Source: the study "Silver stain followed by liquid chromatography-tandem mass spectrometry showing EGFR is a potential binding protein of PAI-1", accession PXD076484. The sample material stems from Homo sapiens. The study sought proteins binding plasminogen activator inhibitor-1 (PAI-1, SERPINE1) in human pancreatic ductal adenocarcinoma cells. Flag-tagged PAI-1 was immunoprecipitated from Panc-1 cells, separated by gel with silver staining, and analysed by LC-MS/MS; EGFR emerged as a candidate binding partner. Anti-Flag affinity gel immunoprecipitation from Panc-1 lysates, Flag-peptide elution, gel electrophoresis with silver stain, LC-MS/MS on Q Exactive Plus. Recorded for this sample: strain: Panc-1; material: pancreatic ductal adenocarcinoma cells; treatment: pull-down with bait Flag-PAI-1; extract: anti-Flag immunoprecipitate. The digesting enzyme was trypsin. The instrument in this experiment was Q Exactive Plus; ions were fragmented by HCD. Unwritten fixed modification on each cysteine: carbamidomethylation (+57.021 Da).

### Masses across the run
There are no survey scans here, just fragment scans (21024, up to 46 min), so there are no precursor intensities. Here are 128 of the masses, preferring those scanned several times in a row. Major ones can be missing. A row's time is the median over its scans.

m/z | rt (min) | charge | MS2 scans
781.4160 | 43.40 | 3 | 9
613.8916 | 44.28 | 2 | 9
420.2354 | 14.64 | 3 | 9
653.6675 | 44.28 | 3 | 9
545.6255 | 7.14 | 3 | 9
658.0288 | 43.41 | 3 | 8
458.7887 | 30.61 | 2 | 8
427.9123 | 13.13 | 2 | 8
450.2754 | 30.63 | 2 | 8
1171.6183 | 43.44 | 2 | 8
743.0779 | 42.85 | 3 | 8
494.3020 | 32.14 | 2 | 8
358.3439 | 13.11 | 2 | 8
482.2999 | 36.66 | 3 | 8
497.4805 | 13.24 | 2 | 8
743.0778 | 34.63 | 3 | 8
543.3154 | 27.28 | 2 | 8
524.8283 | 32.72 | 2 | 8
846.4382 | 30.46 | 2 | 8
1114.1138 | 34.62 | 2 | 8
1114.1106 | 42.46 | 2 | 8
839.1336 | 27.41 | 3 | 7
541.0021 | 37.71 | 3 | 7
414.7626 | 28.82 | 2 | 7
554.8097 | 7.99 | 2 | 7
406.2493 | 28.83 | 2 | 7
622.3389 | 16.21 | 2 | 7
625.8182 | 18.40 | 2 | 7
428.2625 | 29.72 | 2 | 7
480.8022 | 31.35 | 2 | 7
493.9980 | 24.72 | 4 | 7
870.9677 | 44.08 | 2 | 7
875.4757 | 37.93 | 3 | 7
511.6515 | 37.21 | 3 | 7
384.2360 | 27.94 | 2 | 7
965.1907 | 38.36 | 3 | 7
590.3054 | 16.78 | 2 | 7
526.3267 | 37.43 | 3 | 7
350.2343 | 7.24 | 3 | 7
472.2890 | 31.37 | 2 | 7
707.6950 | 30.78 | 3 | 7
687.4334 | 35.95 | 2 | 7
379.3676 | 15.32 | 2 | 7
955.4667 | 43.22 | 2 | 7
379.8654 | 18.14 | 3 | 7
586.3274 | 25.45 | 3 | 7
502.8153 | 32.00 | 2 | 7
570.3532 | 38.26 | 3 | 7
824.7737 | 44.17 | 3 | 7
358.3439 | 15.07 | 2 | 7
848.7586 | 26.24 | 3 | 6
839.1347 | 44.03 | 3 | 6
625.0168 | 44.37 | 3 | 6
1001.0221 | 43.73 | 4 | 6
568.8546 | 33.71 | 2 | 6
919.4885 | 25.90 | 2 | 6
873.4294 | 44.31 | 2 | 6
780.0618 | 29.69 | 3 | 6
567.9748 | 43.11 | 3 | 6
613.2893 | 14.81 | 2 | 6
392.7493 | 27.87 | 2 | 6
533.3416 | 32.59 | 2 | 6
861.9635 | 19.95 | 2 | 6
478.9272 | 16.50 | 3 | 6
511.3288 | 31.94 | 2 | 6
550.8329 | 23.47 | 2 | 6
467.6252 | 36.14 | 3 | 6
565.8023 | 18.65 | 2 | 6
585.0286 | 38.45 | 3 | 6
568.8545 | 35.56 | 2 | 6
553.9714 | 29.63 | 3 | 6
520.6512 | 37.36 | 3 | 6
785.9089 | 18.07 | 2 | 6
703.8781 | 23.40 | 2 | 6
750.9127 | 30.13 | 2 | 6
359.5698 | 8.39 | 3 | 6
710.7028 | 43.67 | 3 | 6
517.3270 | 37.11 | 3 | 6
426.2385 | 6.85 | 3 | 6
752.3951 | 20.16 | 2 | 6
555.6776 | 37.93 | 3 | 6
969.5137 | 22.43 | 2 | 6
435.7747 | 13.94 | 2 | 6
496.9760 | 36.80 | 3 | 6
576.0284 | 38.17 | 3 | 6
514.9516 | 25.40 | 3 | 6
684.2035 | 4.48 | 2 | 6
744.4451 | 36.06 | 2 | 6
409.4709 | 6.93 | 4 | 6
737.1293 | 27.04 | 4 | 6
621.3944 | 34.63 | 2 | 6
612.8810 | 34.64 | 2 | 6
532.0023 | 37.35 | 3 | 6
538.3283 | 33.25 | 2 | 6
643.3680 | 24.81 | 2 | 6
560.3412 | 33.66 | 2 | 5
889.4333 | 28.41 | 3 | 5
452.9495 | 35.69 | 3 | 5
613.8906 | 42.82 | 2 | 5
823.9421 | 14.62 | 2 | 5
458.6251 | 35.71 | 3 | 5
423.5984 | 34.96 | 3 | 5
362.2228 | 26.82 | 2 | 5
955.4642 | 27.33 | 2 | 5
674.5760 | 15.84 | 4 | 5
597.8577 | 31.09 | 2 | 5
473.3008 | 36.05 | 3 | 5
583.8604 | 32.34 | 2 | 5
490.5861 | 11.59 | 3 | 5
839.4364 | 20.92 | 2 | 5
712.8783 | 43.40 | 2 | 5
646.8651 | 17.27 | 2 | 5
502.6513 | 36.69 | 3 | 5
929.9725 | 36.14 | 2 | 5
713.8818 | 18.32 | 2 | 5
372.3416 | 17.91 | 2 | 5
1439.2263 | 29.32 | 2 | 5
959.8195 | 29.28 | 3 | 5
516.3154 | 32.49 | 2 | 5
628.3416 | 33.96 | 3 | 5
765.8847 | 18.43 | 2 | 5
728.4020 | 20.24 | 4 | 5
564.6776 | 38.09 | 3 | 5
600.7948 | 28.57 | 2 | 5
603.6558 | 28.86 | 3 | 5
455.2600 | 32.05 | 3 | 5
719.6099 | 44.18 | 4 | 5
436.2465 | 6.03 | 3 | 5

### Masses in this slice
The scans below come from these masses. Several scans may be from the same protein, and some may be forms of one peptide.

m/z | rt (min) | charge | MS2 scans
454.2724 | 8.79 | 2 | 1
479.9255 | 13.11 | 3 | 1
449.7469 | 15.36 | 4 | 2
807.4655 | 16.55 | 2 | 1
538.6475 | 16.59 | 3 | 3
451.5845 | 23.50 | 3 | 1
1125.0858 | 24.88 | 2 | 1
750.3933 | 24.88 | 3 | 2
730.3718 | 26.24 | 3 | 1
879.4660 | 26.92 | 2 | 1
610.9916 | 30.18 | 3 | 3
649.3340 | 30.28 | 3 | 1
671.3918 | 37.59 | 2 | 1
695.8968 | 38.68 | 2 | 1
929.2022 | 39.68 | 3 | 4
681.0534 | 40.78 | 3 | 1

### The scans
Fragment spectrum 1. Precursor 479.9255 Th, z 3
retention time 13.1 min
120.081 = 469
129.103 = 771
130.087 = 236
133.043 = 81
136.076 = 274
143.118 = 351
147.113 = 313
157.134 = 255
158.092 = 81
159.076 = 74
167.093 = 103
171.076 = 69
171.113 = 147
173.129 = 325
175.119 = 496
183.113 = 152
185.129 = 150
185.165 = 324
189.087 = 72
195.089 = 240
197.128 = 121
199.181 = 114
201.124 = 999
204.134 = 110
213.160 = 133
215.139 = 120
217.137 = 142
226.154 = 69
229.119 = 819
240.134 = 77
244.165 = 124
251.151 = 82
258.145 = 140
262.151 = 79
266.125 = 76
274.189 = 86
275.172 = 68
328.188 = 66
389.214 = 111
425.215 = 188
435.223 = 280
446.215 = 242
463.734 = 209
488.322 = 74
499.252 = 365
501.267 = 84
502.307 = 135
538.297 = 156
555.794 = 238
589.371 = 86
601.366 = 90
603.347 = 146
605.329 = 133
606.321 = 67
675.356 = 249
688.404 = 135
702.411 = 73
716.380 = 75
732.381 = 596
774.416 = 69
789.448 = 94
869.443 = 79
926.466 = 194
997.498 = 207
Interpreted peaks: 175.119: y1; 262.151: y2; 425.215: y3; 538.297: y4; 675.356: y5; 732.381: y6; 869.443: y7; 435.223: y7^2; 926.466: y8; 463.734: y8^2; 997.498: y9; 499.252: y9^2; 555.794: y10^2; 605.329: y11^2; 229.119: b2; 328.188: b3; 158.092: y1-17; 201.124: a2; 157.134: int LA-28; 167.093: int GH-28; 185.129: int LA; 185.165: int VL-28; 195.089: int GH; 213.160: int VL; 251.151: int HL; 266.125: int AGH; 136.076: immonium Y
First choice: VEVLAGHGHLYSR
Confidence: 99%
From: Fatty acid synthase (FASN, P49327)

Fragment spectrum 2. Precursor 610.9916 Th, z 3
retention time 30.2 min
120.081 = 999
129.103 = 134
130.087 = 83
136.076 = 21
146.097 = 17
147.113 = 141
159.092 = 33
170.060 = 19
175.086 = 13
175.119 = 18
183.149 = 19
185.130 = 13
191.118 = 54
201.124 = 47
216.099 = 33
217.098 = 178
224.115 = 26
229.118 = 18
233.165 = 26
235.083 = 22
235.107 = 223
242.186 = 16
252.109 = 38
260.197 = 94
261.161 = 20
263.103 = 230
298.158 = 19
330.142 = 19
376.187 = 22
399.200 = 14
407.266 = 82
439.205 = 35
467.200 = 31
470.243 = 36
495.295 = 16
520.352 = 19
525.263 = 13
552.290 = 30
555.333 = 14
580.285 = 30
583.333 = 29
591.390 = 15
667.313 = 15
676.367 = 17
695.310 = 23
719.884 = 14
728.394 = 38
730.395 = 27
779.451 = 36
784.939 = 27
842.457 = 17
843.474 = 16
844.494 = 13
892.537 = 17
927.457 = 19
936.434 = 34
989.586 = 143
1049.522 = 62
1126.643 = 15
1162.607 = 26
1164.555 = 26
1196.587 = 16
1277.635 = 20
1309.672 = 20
Interpreted peaks: 147.113: y1; 260.197: y2; 407.266: y3; 520.352: y4; 591.390: y5; 779.451: y7; 892.537: y8; 989.586: y9; 495.295: y9^2; 1126.643: y10; 728.394: y13^2; 784.939: y14^2; 842.457: y15^2; 263.103: b2; 376.187: b3; 129.103: y1-18; 130.087: y1-17; 242.186: y2-18; 676.367: y12-17^2; 719.884: y13-17^2; 235.107: a2; 185.130: int AI; 201.124: int LS; 216.099: int SQ; 224.115: int NH-28; 229.118: int DL; 233.165: int IF-28; 252.109: int NH; 261.161: int IF; 330.142: int SQN; 467.200: int SQNH; 470.243: int PLGMA; 120.081: immonium F
First choice: FDLSQNHPLGMAIFLK
Confidence: 99%
From: Fatty acid synthase (FASN, P49327)

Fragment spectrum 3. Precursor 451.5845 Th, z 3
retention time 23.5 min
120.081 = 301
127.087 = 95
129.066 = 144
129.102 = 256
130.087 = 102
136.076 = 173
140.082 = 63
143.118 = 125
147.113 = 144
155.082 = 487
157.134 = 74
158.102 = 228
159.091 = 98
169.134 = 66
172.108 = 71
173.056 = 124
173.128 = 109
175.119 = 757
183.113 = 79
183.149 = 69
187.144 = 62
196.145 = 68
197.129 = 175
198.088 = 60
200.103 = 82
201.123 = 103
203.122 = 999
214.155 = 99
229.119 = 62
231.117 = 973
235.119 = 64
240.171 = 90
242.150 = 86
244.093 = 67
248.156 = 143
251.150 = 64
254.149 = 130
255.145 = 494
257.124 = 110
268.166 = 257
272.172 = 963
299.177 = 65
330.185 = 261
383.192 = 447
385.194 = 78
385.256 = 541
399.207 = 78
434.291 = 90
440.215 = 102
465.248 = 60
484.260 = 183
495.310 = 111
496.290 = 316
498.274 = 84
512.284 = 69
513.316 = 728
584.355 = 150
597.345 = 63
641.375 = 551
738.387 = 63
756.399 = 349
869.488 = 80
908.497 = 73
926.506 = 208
Interpreted peaks: 175.119: y1; 272.172: y2; 385.256: y3; 513.316: y4; 584.355: y5; 641.375: y6; 756.399: y7; 869.488: y8; 926.506: y9; 512.284: y10^2; 231.117: b2; 330.185: b3; 484.260: b5; 597.345: b6; 255.145: y2-17; 496.290: y4-17; 738.387: y7-18; 908.497: y9-18; 203.122: a2; 127.087: int PG-28; 129.066: int GA; 155.082: int PG; 169.134: int VP-28; 172.108: int AQ-28; 173.056: int DG; 197.129: int VP; 200.103: int AQ; 201.123: int LD-28; 214.155: int QI-28; 229.119: int LD; 242.150: int QI; 244.093: int DGA; 254.149: int VPG; 257.124: int GAQ; 268.166: int PGL; 383.192: int PGLD; 440.215: int PGLDG
First choice: MVVPGLDGAQIPR
Confidence: 99%
From: Fatty acid synthase (FASN, P49327)

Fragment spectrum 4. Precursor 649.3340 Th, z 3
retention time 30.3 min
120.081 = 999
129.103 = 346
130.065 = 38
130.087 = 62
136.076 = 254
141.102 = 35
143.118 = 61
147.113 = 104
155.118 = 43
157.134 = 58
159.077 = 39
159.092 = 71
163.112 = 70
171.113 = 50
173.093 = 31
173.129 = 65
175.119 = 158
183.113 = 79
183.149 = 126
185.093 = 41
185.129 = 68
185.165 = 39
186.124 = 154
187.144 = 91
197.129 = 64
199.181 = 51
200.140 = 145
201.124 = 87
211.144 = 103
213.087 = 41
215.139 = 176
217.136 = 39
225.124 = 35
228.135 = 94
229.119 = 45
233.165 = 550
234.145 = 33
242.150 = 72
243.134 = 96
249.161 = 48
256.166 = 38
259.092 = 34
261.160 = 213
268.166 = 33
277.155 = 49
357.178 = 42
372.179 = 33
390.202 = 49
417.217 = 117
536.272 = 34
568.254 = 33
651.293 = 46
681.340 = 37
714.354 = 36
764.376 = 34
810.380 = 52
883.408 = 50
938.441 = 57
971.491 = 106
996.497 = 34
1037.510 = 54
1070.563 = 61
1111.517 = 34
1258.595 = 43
Interpreted peaks: 417.217: y4; 883.408: y8; 996.497: y9; 1111.517: y10; 1258.595: y11; 261.160: b2; 390.202: b3; 651.293: y6-17; 233.165: a2; 268.166: int PLG; 120.081: immonium F
First choice: FLEIGKFDLSQNHPLGM
Confidence: 90%
From: Fatty acid synthase (FASN, P49327)

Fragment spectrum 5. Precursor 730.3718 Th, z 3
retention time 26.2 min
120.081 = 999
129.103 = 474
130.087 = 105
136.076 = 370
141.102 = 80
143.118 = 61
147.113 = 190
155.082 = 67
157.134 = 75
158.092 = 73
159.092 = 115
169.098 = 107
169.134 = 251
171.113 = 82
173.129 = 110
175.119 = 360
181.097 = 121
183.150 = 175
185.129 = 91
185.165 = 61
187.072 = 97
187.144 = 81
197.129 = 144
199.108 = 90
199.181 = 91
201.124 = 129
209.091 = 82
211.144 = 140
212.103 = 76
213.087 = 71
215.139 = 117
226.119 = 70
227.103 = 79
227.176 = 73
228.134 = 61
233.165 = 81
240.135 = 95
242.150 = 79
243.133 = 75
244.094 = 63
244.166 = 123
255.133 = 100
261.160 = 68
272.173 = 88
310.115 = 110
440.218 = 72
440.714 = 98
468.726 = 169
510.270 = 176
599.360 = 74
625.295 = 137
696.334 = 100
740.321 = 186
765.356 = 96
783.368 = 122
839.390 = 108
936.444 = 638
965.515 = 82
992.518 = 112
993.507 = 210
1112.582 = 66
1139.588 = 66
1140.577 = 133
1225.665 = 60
Interpreted peaks: 175.119: y1; 510.270: y4; 625.295: y5; 740.321: y6; 839.390: y7; 936.444: y8; 468.726: y8^2; 696.334: b6; 783.368: b7; 440.714: b8^2; 993.507: b9; 1140.577: b10; 158.092: y1-17; 765.356: b7-18; 965.515: a9; 1112.582: a10; 169.134: int PV-28; 171.113: int PT-28; 181.097: int PT-18; 183.150: int PI-28; 197.129: int PV; 199.108: int PT; 211.144: int PI; 227.103: int PQ(+0.98); 233.165: int IF-28; 261.160: int IF; 120.081: immonium F
First choice: RPTPQ(+0.98)DSPIFLPVDDTSFR
Confidence: 90%
From: Fatty acid synthase (FASN, P49327)

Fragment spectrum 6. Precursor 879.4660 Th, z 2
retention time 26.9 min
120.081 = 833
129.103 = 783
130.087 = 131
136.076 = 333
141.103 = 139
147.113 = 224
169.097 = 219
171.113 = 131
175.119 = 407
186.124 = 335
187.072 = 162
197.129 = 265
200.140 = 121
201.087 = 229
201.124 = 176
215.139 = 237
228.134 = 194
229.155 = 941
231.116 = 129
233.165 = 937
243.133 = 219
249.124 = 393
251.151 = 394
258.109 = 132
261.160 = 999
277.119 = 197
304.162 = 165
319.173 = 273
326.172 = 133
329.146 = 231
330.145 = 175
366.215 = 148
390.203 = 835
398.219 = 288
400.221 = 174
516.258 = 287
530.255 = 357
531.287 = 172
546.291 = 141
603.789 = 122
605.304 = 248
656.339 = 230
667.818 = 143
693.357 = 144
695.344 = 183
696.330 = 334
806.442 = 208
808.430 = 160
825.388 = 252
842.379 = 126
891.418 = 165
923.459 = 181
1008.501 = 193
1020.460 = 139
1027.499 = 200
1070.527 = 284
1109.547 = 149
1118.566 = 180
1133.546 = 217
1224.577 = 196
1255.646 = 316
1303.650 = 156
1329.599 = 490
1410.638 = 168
Against scan 4, the neutral mass is about 188.06 Da lighter. Shared peaks include scan 4's b2 and b3. Moved by the same mass: scan 4's y4 to 229.155 (y2 here), y8 to 695.344 (y6 here), y9 to 808.430 (y7 here), y10 to 923.459 (y8 here), y11 to 1070.527 (y9 here).
Interpreted peaks: 229.155: y2; 366.215: y3; 695.344: y6; 808.430: y7; 923.459: y8; 1070.527: y9; 1255.646: y11; 261.160: b2; 390.203: b3; 233.165: a2; 120.081: immonium F
First choice: FLEIGKFDLSQNHPL
Confidence: 99%
From: Fatty acid synthase (FASN, P49327)

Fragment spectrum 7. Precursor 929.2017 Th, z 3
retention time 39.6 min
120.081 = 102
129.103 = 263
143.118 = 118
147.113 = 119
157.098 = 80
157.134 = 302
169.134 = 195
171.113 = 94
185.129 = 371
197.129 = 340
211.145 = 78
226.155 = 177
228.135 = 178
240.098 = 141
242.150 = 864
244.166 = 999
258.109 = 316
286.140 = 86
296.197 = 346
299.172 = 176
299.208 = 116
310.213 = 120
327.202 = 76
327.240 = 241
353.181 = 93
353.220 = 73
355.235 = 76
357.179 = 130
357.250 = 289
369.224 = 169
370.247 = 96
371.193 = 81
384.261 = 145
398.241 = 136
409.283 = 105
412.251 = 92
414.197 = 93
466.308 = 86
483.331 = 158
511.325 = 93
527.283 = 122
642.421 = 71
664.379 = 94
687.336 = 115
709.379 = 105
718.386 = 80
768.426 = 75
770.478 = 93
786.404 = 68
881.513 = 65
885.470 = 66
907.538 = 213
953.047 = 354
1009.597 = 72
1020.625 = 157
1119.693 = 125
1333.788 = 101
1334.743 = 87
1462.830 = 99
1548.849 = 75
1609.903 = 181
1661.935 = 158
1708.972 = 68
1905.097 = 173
Interpreted peaks: 147.113: y1; 244.166: y2; 357.250: y3; 642.421: y6; 770.478: y7; 907.538: y8; 1020.625: y9; 1119.693: y10; 1333.788: y12; 1462.830: y13; 1609.903: y14; 1708.972: y15; 1905.097: y17; 953.047: y17^2; 1009.597: y18^2; 185.129: b2; 242.150: b3; 355.235: b4; 511.325: b6; 768.426: b8; 881.513: b9; 129.103: y1-18; 226.155: y2-18; 157.134: a2; 327.240: a4; 483.331: a6; 143.118: int LG-28; 157.098: int GV; 169.134: int PV-28; 171.113: int LG; 197.129: int PV; 211.145: int LP; 228.135: int GLG; 240.098: int EQ-18; 258.109: int EQ; 286.140: int GVE; 296.197: int PVV; 310.213: int LPV; 327.202: int GLGV; 353.181: int EQL-18; 357.179: int VEQ; 371.193: int EQL; 409.283: int LPVV; 414.197: int GVEQ; 687.336: int PVVFED; 120.081: immonium F
First choice: ALGLGVEQLPVVFEDVVLHQATILPK
Confidence: 99%
From: Fatty acid synthase (FASN, P49327)

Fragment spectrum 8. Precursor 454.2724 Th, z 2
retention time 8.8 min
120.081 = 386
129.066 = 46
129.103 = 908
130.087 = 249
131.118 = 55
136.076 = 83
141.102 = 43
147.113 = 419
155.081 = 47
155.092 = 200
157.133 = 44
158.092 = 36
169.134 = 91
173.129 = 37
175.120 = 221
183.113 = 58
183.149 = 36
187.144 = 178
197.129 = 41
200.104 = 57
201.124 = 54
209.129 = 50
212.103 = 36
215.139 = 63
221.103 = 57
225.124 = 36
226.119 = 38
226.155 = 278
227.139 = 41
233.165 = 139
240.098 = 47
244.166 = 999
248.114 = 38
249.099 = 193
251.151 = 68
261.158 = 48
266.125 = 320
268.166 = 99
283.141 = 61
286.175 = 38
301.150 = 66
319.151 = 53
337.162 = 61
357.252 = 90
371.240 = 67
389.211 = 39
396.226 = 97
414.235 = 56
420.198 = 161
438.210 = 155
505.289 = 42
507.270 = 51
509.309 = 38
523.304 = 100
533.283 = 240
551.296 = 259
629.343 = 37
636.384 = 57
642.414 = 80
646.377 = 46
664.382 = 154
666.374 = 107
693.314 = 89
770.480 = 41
Relative to scan 7, the neutral mass is about 1878.05 Da lighter. Shared peaks include scan 7's y1, y2, y3, y6 and y7.
Interpreted peaks: 147.113: y1; 244.166: y2; 357.252: y3; 642.414: y6; 770.480: y7; 266.125: b2; 337.162: b3; 438.210: b4; 551.296: b5; 664.382: b6; 129.103: y1-18; 130.087: y1-17; 226.155: y2-18; 227.139: y2-17; 248.114: b2-18; 249.099: b2-17; 319.151: b3-18; 420.198: b4-18; 533.283: b5-18; 636.384: a6; 187.144: int TI-28; 197.129: int TI-18; 200.104: int QA; 215.139: int TI; 268.166: int ATI-18; 283.141: int QAT-18; 286.175: int ATI; 301.150: int QAT; 414.235: int QATI
First choice: HQATILPK
Confidence: 99%
From: Fatty acid synthase (FASN, P49327)

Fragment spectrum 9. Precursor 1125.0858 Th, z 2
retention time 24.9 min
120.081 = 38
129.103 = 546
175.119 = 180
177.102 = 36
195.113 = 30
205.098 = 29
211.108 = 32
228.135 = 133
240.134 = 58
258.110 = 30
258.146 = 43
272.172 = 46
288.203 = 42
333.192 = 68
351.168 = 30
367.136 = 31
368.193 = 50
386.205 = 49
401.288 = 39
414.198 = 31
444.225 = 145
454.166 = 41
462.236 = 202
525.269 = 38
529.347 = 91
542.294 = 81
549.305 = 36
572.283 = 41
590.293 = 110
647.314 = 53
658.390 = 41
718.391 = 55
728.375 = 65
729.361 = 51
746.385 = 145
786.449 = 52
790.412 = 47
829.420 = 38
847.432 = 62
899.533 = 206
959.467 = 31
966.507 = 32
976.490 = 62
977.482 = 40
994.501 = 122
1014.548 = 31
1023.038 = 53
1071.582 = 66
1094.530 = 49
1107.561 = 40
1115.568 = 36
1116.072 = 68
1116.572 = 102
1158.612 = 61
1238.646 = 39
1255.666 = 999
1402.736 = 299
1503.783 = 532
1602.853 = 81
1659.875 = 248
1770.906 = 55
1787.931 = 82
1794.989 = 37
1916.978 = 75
Interpreted peaks: 175.119: y1; 288.203: y2; 401.288: y3; 529.347: y4; 658.390: y5; 786.449: y6; 899.533: y7; 1071.582: y9; 1158.612: y10; 1255.666: y11; 1402.736: y12; 1503.783: y13; 1602.853: y14; 1659.875: y15; 1787.931: y16; 1916.978: y17; 1023.038: y18^2; 205.098: b2; 333.192: b3; 462.236: b4; 590.293: b5; 647.314: b6; 746.385: b7; 847.432: b8; 994.501: b9; 1238.646: y11-17; 1770.906: y16-17; 444.225: b4-18; 572.283: b5-18; 728.375: b7-18; 729.361: b7-17; 829.420: b8-18; 976.490: b9-18; 977.482: b9-17; 177.102: a2; 718.391: a7; 966.507: a9; 1116.072: p-18^2; 1116.572: p-17^2; 240.134: int KE-18; 258.110: int EQ; 258.146: int KE; 368.193: int KEQ-18; 386.205: int KEQ; 414.198: int EQGV; 120.081: immonium F
First choice: GFKEQGVTFPSGDIQEQLIR
Confidence: 99%
From: Fatty acid synthase (FASN, P49327)

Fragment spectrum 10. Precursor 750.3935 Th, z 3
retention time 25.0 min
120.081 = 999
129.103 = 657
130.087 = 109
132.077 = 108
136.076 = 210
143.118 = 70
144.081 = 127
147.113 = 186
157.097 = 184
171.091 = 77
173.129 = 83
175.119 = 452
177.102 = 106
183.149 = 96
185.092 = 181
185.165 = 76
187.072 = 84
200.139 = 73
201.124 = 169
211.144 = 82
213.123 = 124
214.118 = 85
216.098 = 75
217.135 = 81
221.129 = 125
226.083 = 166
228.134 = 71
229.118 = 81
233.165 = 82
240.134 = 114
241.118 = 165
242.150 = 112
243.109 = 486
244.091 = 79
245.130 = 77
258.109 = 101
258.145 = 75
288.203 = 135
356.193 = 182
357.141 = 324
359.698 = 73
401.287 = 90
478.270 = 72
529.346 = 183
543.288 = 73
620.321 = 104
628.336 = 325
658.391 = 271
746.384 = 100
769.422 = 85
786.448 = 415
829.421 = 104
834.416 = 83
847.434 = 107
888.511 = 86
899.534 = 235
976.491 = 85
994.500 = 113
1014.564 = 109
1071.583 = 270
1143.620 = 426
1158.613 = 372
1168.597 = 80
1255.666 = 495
The same neutral mass as scan 9, at another charge and at about the same time. The peaks in common include that scan's y3, y4, y5, y6, y7, y9, y10 and y11.
Interpreted peaks: 175.119: y1; 288.203: y2; 401.287: y3; 529.346: y4; 658.391: y5; 786.448: y6; 899.534: y7; 1014.564: y8; 1071.583: y9; 1158.613: y10; 1255.666: y11; 628.336: y11^2; 746.384: b7; 847.434: b8; 994.500: b9; 769.422: y6-17; 829.421: b8-18; 976.491: b9-18; 177.102: a2; 129.103: int GV-28; 157.097: int GV; 173.129: int VT-28; 185.092: int PS; 201.124: int VT; 217.135: int FP-28; 229.118: int DI; 240.134: int KE-18; 242.150: int IQ; 245.130: int FP; 258.109: int EQ; 258.145: int KE; 357.141: int PSGD; 120.081: immonium F
First choice: GFKEQGVTFPSGDIQEQLIR
Confidence: 99%
From: Fatty acid synthase (FASN, P49327)

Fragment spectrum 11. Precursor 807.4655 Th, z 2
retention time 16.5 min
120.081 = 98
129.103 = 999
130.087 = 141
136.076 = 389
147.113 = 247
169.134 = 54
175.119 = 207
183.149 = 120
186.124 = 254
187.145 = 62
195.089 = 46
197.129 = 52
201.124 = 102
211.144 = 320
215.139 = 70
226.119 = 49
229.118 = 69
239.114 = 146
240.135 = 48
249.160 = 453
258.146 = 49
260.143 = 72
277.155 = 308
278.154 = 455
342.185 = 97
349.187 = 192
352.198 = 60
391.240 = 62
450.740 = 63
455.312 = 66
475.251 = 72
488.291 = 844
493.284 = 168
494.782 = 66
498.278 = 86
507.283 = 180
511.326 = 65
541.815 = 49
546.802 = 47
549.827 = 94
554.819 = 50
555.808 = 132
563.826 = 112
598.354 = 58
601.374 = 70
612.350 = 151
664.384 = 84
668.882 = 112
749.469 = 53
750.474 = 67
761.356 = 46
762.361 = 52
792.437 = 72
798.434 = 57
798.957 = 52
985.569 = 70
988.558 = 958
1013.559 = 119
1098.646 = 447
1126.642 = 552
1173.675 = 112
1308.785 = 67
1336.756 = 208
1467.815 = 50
Interpreted peaks: 147.113: y1; 278.154: y2; 391.240: y3; 488.291: y4; 601.374: y5; 455.312: b4; 450.740: b8^2; 1013.559: b9; 507.283: b9^2; 1126.642: b10; 563.826: b10^2; 612.350: b11^2; 1467.815: b13; 129.103: y1-18; 130.087: y1-17; 260.143: y2-18; 498.278: b9-18^2; 554.819: b10-18^2; 985.569: a9; 1098.646: a10; 798.957: p-17^2; 342.185: int PLM
First choice: RGLKPSCTIIPLMK
Confidence: 99%
From: Fatty acid synthase (FASN, P49327)

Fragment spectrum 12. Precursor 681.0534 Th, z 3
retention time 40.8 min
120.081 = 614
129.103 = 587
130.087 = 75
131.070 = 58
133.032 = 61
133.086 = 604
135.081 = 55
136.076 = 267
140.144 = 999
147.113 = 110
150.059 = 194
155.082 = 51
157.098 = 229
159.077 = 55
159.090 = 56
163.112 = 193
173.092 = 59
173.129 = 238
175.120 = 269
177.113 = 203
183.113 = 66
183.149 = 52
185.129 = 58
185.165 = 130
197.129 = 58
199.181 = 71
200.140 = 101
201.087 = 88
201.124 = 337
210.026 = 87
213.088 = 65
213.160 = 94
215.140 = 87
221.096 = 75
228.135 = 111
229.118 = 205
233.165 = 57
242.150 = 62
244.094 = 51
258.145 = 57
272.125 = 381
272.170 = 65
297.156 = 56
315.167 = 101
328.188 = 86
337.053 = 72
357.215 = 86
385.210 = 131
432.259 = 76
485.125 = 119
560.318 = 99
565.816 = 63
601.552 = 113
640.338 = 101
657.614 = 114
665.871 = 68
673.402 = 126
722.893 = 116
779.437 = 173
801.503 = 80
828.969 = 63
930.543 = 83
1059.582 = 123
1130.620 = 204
Interpreted peaks: 175.120: y1; 432.259: y4; 560.318: y5; 673.402: y6; 801.503: y7; 930.543: y8; 1059.582: y9; 1130.620: y10; 565.816: y10^2; 665.871: y12^2; 722.893: y13^2; 779.437: y14^2; 828.969: y15^2; 157.098: b2; 272.125: b3; 385.210: b4; 129.103: a2; 357.215: a4; 258.145: int ASV; 297.156: int LNS-18; 315.167: int LNS; 328.188: int VDL
First choice: GVDLVLNSLAEEKLQASVR
Confidence: 90%
From: Fatty acid synthase (FASN, P49327)

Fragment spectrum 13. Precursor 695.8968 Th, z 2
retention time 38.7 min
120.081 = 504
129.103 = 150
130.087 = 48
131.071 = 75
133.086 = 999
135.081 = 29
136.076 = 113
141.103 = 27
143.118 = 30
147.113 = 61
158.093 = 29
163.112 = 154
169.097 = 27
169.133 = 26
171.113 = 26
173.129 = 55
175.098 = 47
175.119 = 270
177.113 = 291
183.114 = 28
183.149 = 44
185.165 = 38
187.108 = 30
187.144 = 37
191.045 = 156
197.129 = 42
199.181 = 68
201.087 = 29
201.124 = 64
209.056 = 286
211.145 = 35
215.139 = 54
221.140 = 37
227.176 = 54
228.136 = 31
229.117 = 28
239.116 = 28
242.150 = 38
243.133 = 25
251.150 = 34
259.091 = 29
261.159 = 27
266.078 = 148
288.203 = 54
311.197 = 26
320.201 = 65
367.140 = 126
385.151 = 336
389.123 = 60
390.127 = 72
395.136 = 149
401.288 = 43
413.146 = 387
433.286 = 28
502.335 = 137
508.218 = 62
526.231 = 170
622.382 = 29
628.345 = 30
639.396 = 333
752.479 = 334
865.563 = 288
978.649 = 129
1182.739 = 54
Interpreted peaks: 175.119: y1; 288.203: y2; 401.288: y3; 502.335: y4; 639.396: y5; 752.479: y6; 865.563: y7; 433.286: y7^2; 978.649: y8; 1182.739: y10; 209.056: b2; 266.078: b3; 413.146: b4; 526.231: b5; 158.093: y1-17; 191.045: b2-18; 395.136: b4-18; 508.218: b5-18; 385.151: a4; 187.144: int TL-28; 197.129: int TL-18; 199.181: int LL-28; 215.139: int TL; 227.176: int LL; 239.116: int HT; 251.150: int LH; 261.159: int FL; 120.081: immonium F
First choice: EGGFLLLHTLLR + a sodium ion in place of a proton (+21.982 Da) (site open)
Confidence: 90%
From: Fatty acid synthase (FASN, P49327)

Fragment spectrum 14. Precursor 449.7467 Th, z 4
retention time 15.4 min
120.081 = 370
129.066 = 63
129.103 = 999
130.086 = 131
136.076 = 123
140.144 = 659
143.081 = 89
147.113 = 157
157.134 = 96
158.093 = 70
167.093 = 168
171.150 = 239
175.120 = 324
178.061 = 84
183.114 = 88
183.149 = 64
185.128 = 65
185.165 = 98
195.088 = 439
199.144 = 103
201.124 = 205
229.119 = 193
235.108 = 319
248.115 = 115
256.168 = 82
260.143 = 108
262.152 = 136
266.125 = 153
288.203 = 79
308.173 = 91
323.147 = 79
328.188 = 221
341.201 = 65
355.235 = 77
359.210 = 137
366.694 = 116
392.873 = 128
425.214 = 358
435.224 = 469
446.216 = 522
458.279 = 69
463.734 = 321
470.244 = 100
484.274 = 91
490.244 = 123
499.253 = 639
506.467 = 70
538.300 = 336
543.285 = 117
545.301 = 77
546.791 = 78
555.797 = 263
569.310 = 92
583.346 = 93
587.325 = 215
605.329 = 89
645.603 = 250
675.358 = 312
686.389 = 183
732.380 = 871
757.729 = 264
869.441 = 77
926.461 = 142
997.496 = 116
Against scan 1, the neutral mass is about 358.20 Da heavier. Recurring here: scan 1's y7, y7^2, y8, y8^2, y9, y9^2, y10^2 and y11^2. Shifted by that mass: scan 1's b2 to 587.325 (b5 here), b3 to 686.389 (b6 here).
Interpreted peaks: 175.120: y1; 262.152: y2; 425.214: y3; 538.300: y4; 675.358: y5; 732.380: y6; 366.694: y6^2; 869.441: y7; 435.224: y7^2; 926.461: y8; 463.734: y8^2; 997.496: y9; 499.253: y9^2; 555.797: y10^2; 605.329: y11^2; 260.143: b2; 359.210: b3; 458.279: b4; 587.325: b5; 686.389: b6; 158.093: y1-17; 490.244: y9-18^2; 546.791: y10-18^2; 341.201: b3-18; 569.310: b5-18; 129.066: int AG; 157.134: int LA-28; 167.093: int GH-28; 171.150: int VV-28; 185.128: int LA; 195.088: int GH; 199.144: int VV; 201.124: int VE-28; 229.119: int VE; 266.125: int AGH; 308.173: int GHL; 323.147: int AGHG; 328.188: int VVE; 136.076: immonium Y
First choice: MKVVEVLAGHGHLYSR
Confidence: 99%
From: Fatty acid synthase (FASN, P49327)

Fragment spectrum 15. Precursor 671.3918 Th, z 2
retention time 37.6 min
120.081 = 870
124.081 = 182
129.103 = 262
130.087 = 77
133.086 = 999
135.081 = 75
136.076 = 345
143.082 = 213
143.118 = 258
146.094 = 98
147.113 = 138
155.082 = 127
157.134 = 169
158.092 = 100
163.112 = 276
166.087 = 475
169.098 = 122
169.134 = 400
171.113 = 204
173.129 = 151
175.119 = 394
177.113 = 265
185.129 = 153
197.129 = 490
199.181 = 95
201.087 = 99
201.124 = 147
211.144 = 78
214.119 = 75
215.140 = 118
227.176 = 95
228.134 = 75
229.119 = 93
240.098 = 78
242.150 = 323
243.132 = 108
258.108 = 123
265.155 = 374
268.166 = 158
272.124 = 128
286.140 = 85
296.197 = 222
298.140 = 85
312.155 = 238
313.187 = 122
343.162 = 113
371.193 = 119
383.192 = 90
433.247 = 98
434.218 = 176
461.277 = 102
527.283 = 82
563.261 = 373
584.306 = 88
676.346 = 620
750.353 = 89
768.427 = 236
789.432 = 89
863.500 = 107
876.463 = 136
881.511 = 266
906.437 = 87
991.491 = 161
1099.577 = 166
Against scan 7, the neutral mass is about 1443.81 Da lighter. Recurring here: that scan's b2, b3, b8 and b9. Shifted by that mass: scan 7's y14 to 166.087 (y1 here), y15 to 265.155 (y2 here), y17 to 461.277 (y4 here).
Interpreted peaks: 166.087: y1; 265.155: y2; 461.277: y4; 185.129: b2; 242.150: b3; 768.427: b8; 881.511: b9; 863.500: b9-18; 157.134: a2; 228.134: int GLG; 286.140: int GVE; 296.197: int PVV; 371.193: int EQL; 120.081: immonium F
First choice: ALGLGVEQLPVVF
Confidence: 99%
From: Fatty acid synthase (FASN, P49327)

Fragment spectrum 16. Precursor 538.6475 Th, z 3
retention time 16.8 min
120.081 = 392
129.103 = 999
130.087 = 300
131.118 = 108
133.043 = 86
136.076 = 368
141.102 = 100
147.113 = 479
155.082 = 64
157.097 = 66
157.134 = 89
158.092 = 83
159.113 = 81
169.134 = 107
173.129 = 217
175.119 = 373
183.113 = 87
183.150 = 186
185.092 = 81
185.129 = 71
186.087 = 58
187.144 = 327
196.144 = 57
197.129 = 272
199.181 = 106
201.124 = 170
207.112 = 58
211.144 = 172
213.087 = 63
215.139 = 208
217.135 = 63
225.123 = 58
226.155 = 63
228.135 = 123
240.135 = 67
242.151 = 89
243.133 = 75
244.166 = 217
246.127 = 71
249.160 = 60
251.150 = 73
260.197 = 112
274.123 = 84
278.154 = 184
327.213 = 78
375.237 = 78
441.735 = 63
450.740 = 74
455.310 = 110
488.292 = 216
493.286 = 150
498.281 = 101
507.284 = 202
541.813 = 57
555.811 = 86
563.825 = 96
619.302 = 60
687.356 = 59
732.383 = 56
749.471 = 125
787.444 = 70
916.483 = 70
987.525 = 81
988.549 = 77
Same neutral mass as scan 11, at another charge and at about the same time. Recurring here: that scan's b4, b8^2, b9^2, b10^2, y1, y2 and y4.
Interpreted peaks: 147.113: y1; 278.154: y2; 488.292: y4; 327.213: b3; 455.310: b4; 450.740: b8^2; 507.284: b9^2; 563.825: b10^2; 129.103: y1-18; 130.087: y1-17; 441.735: b8-18^2; 498.281: b9-18^2; 133.043: immonium C(cam)
First choice: RGLKPSCTIIPLMK
Confidence: 99%
From: Fatty acid synthase (FASN, P49327)

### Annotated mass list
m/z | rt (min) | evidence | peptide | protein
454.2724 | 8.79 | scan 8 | HQATILPK | FASN
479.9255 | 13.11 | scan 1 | VEVLAGHGHLYSR | FASN
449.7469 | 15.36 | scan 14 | MKVVEVLAGHGHLYSR | FASN
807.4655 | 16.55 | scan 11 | RGLKPSCTIIPLMK | FASN
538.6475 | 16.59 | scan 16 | RGLKPSCTIIPLMK | FASN
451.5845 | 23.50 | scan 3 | MVVPGLDGAQIPR | FASN
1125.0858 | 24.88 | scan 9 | GFKEQGVTFPSGDIQEQLIR | FASN
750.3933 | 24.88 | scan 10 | GFKEQGVTFPSGDIQEQLIR | FASN
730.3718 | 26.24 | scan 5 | RPTPQ(+0.98)DSPIFLPVDDTSFR | FASN
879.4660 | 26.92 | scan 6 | FLEIGKFDLSQNHPL | FASN
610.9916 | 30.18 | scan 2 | FDLSQNHPLGMAIFLK | FASN
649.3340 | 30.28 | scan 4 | FLEIGKFDLSQNHPLGM | FASN
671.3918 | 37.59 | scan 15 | ALGLGVEQLPVVF | FASN
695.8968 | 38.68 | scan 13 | EGGFLLLHTLLR, carrying a sodium ion in place of a proton (+21.982 Da) at an undetermined site | FASN
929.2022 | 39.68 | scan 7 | ALGLGVEQLPVVFEDVVLHQATILPK | FASN
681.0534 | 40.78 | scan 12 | GVDLVLNSLAEEKLQASVR | FASN

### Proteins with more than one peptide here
- Scans 1, 2, 3, 4, 5, 6, 7, 8, 9, 10, 11, 12, 13, 14, 15 and 16: 14 peptides of Fatty acid synthase (FASN, P49327). These scans cover residues 255-274, 773-786, 902-927, 1159-1171, 1240-1255, 1338-1349, 1405-1423, 1740-1758 and 1766-1787 of its 2511 residues.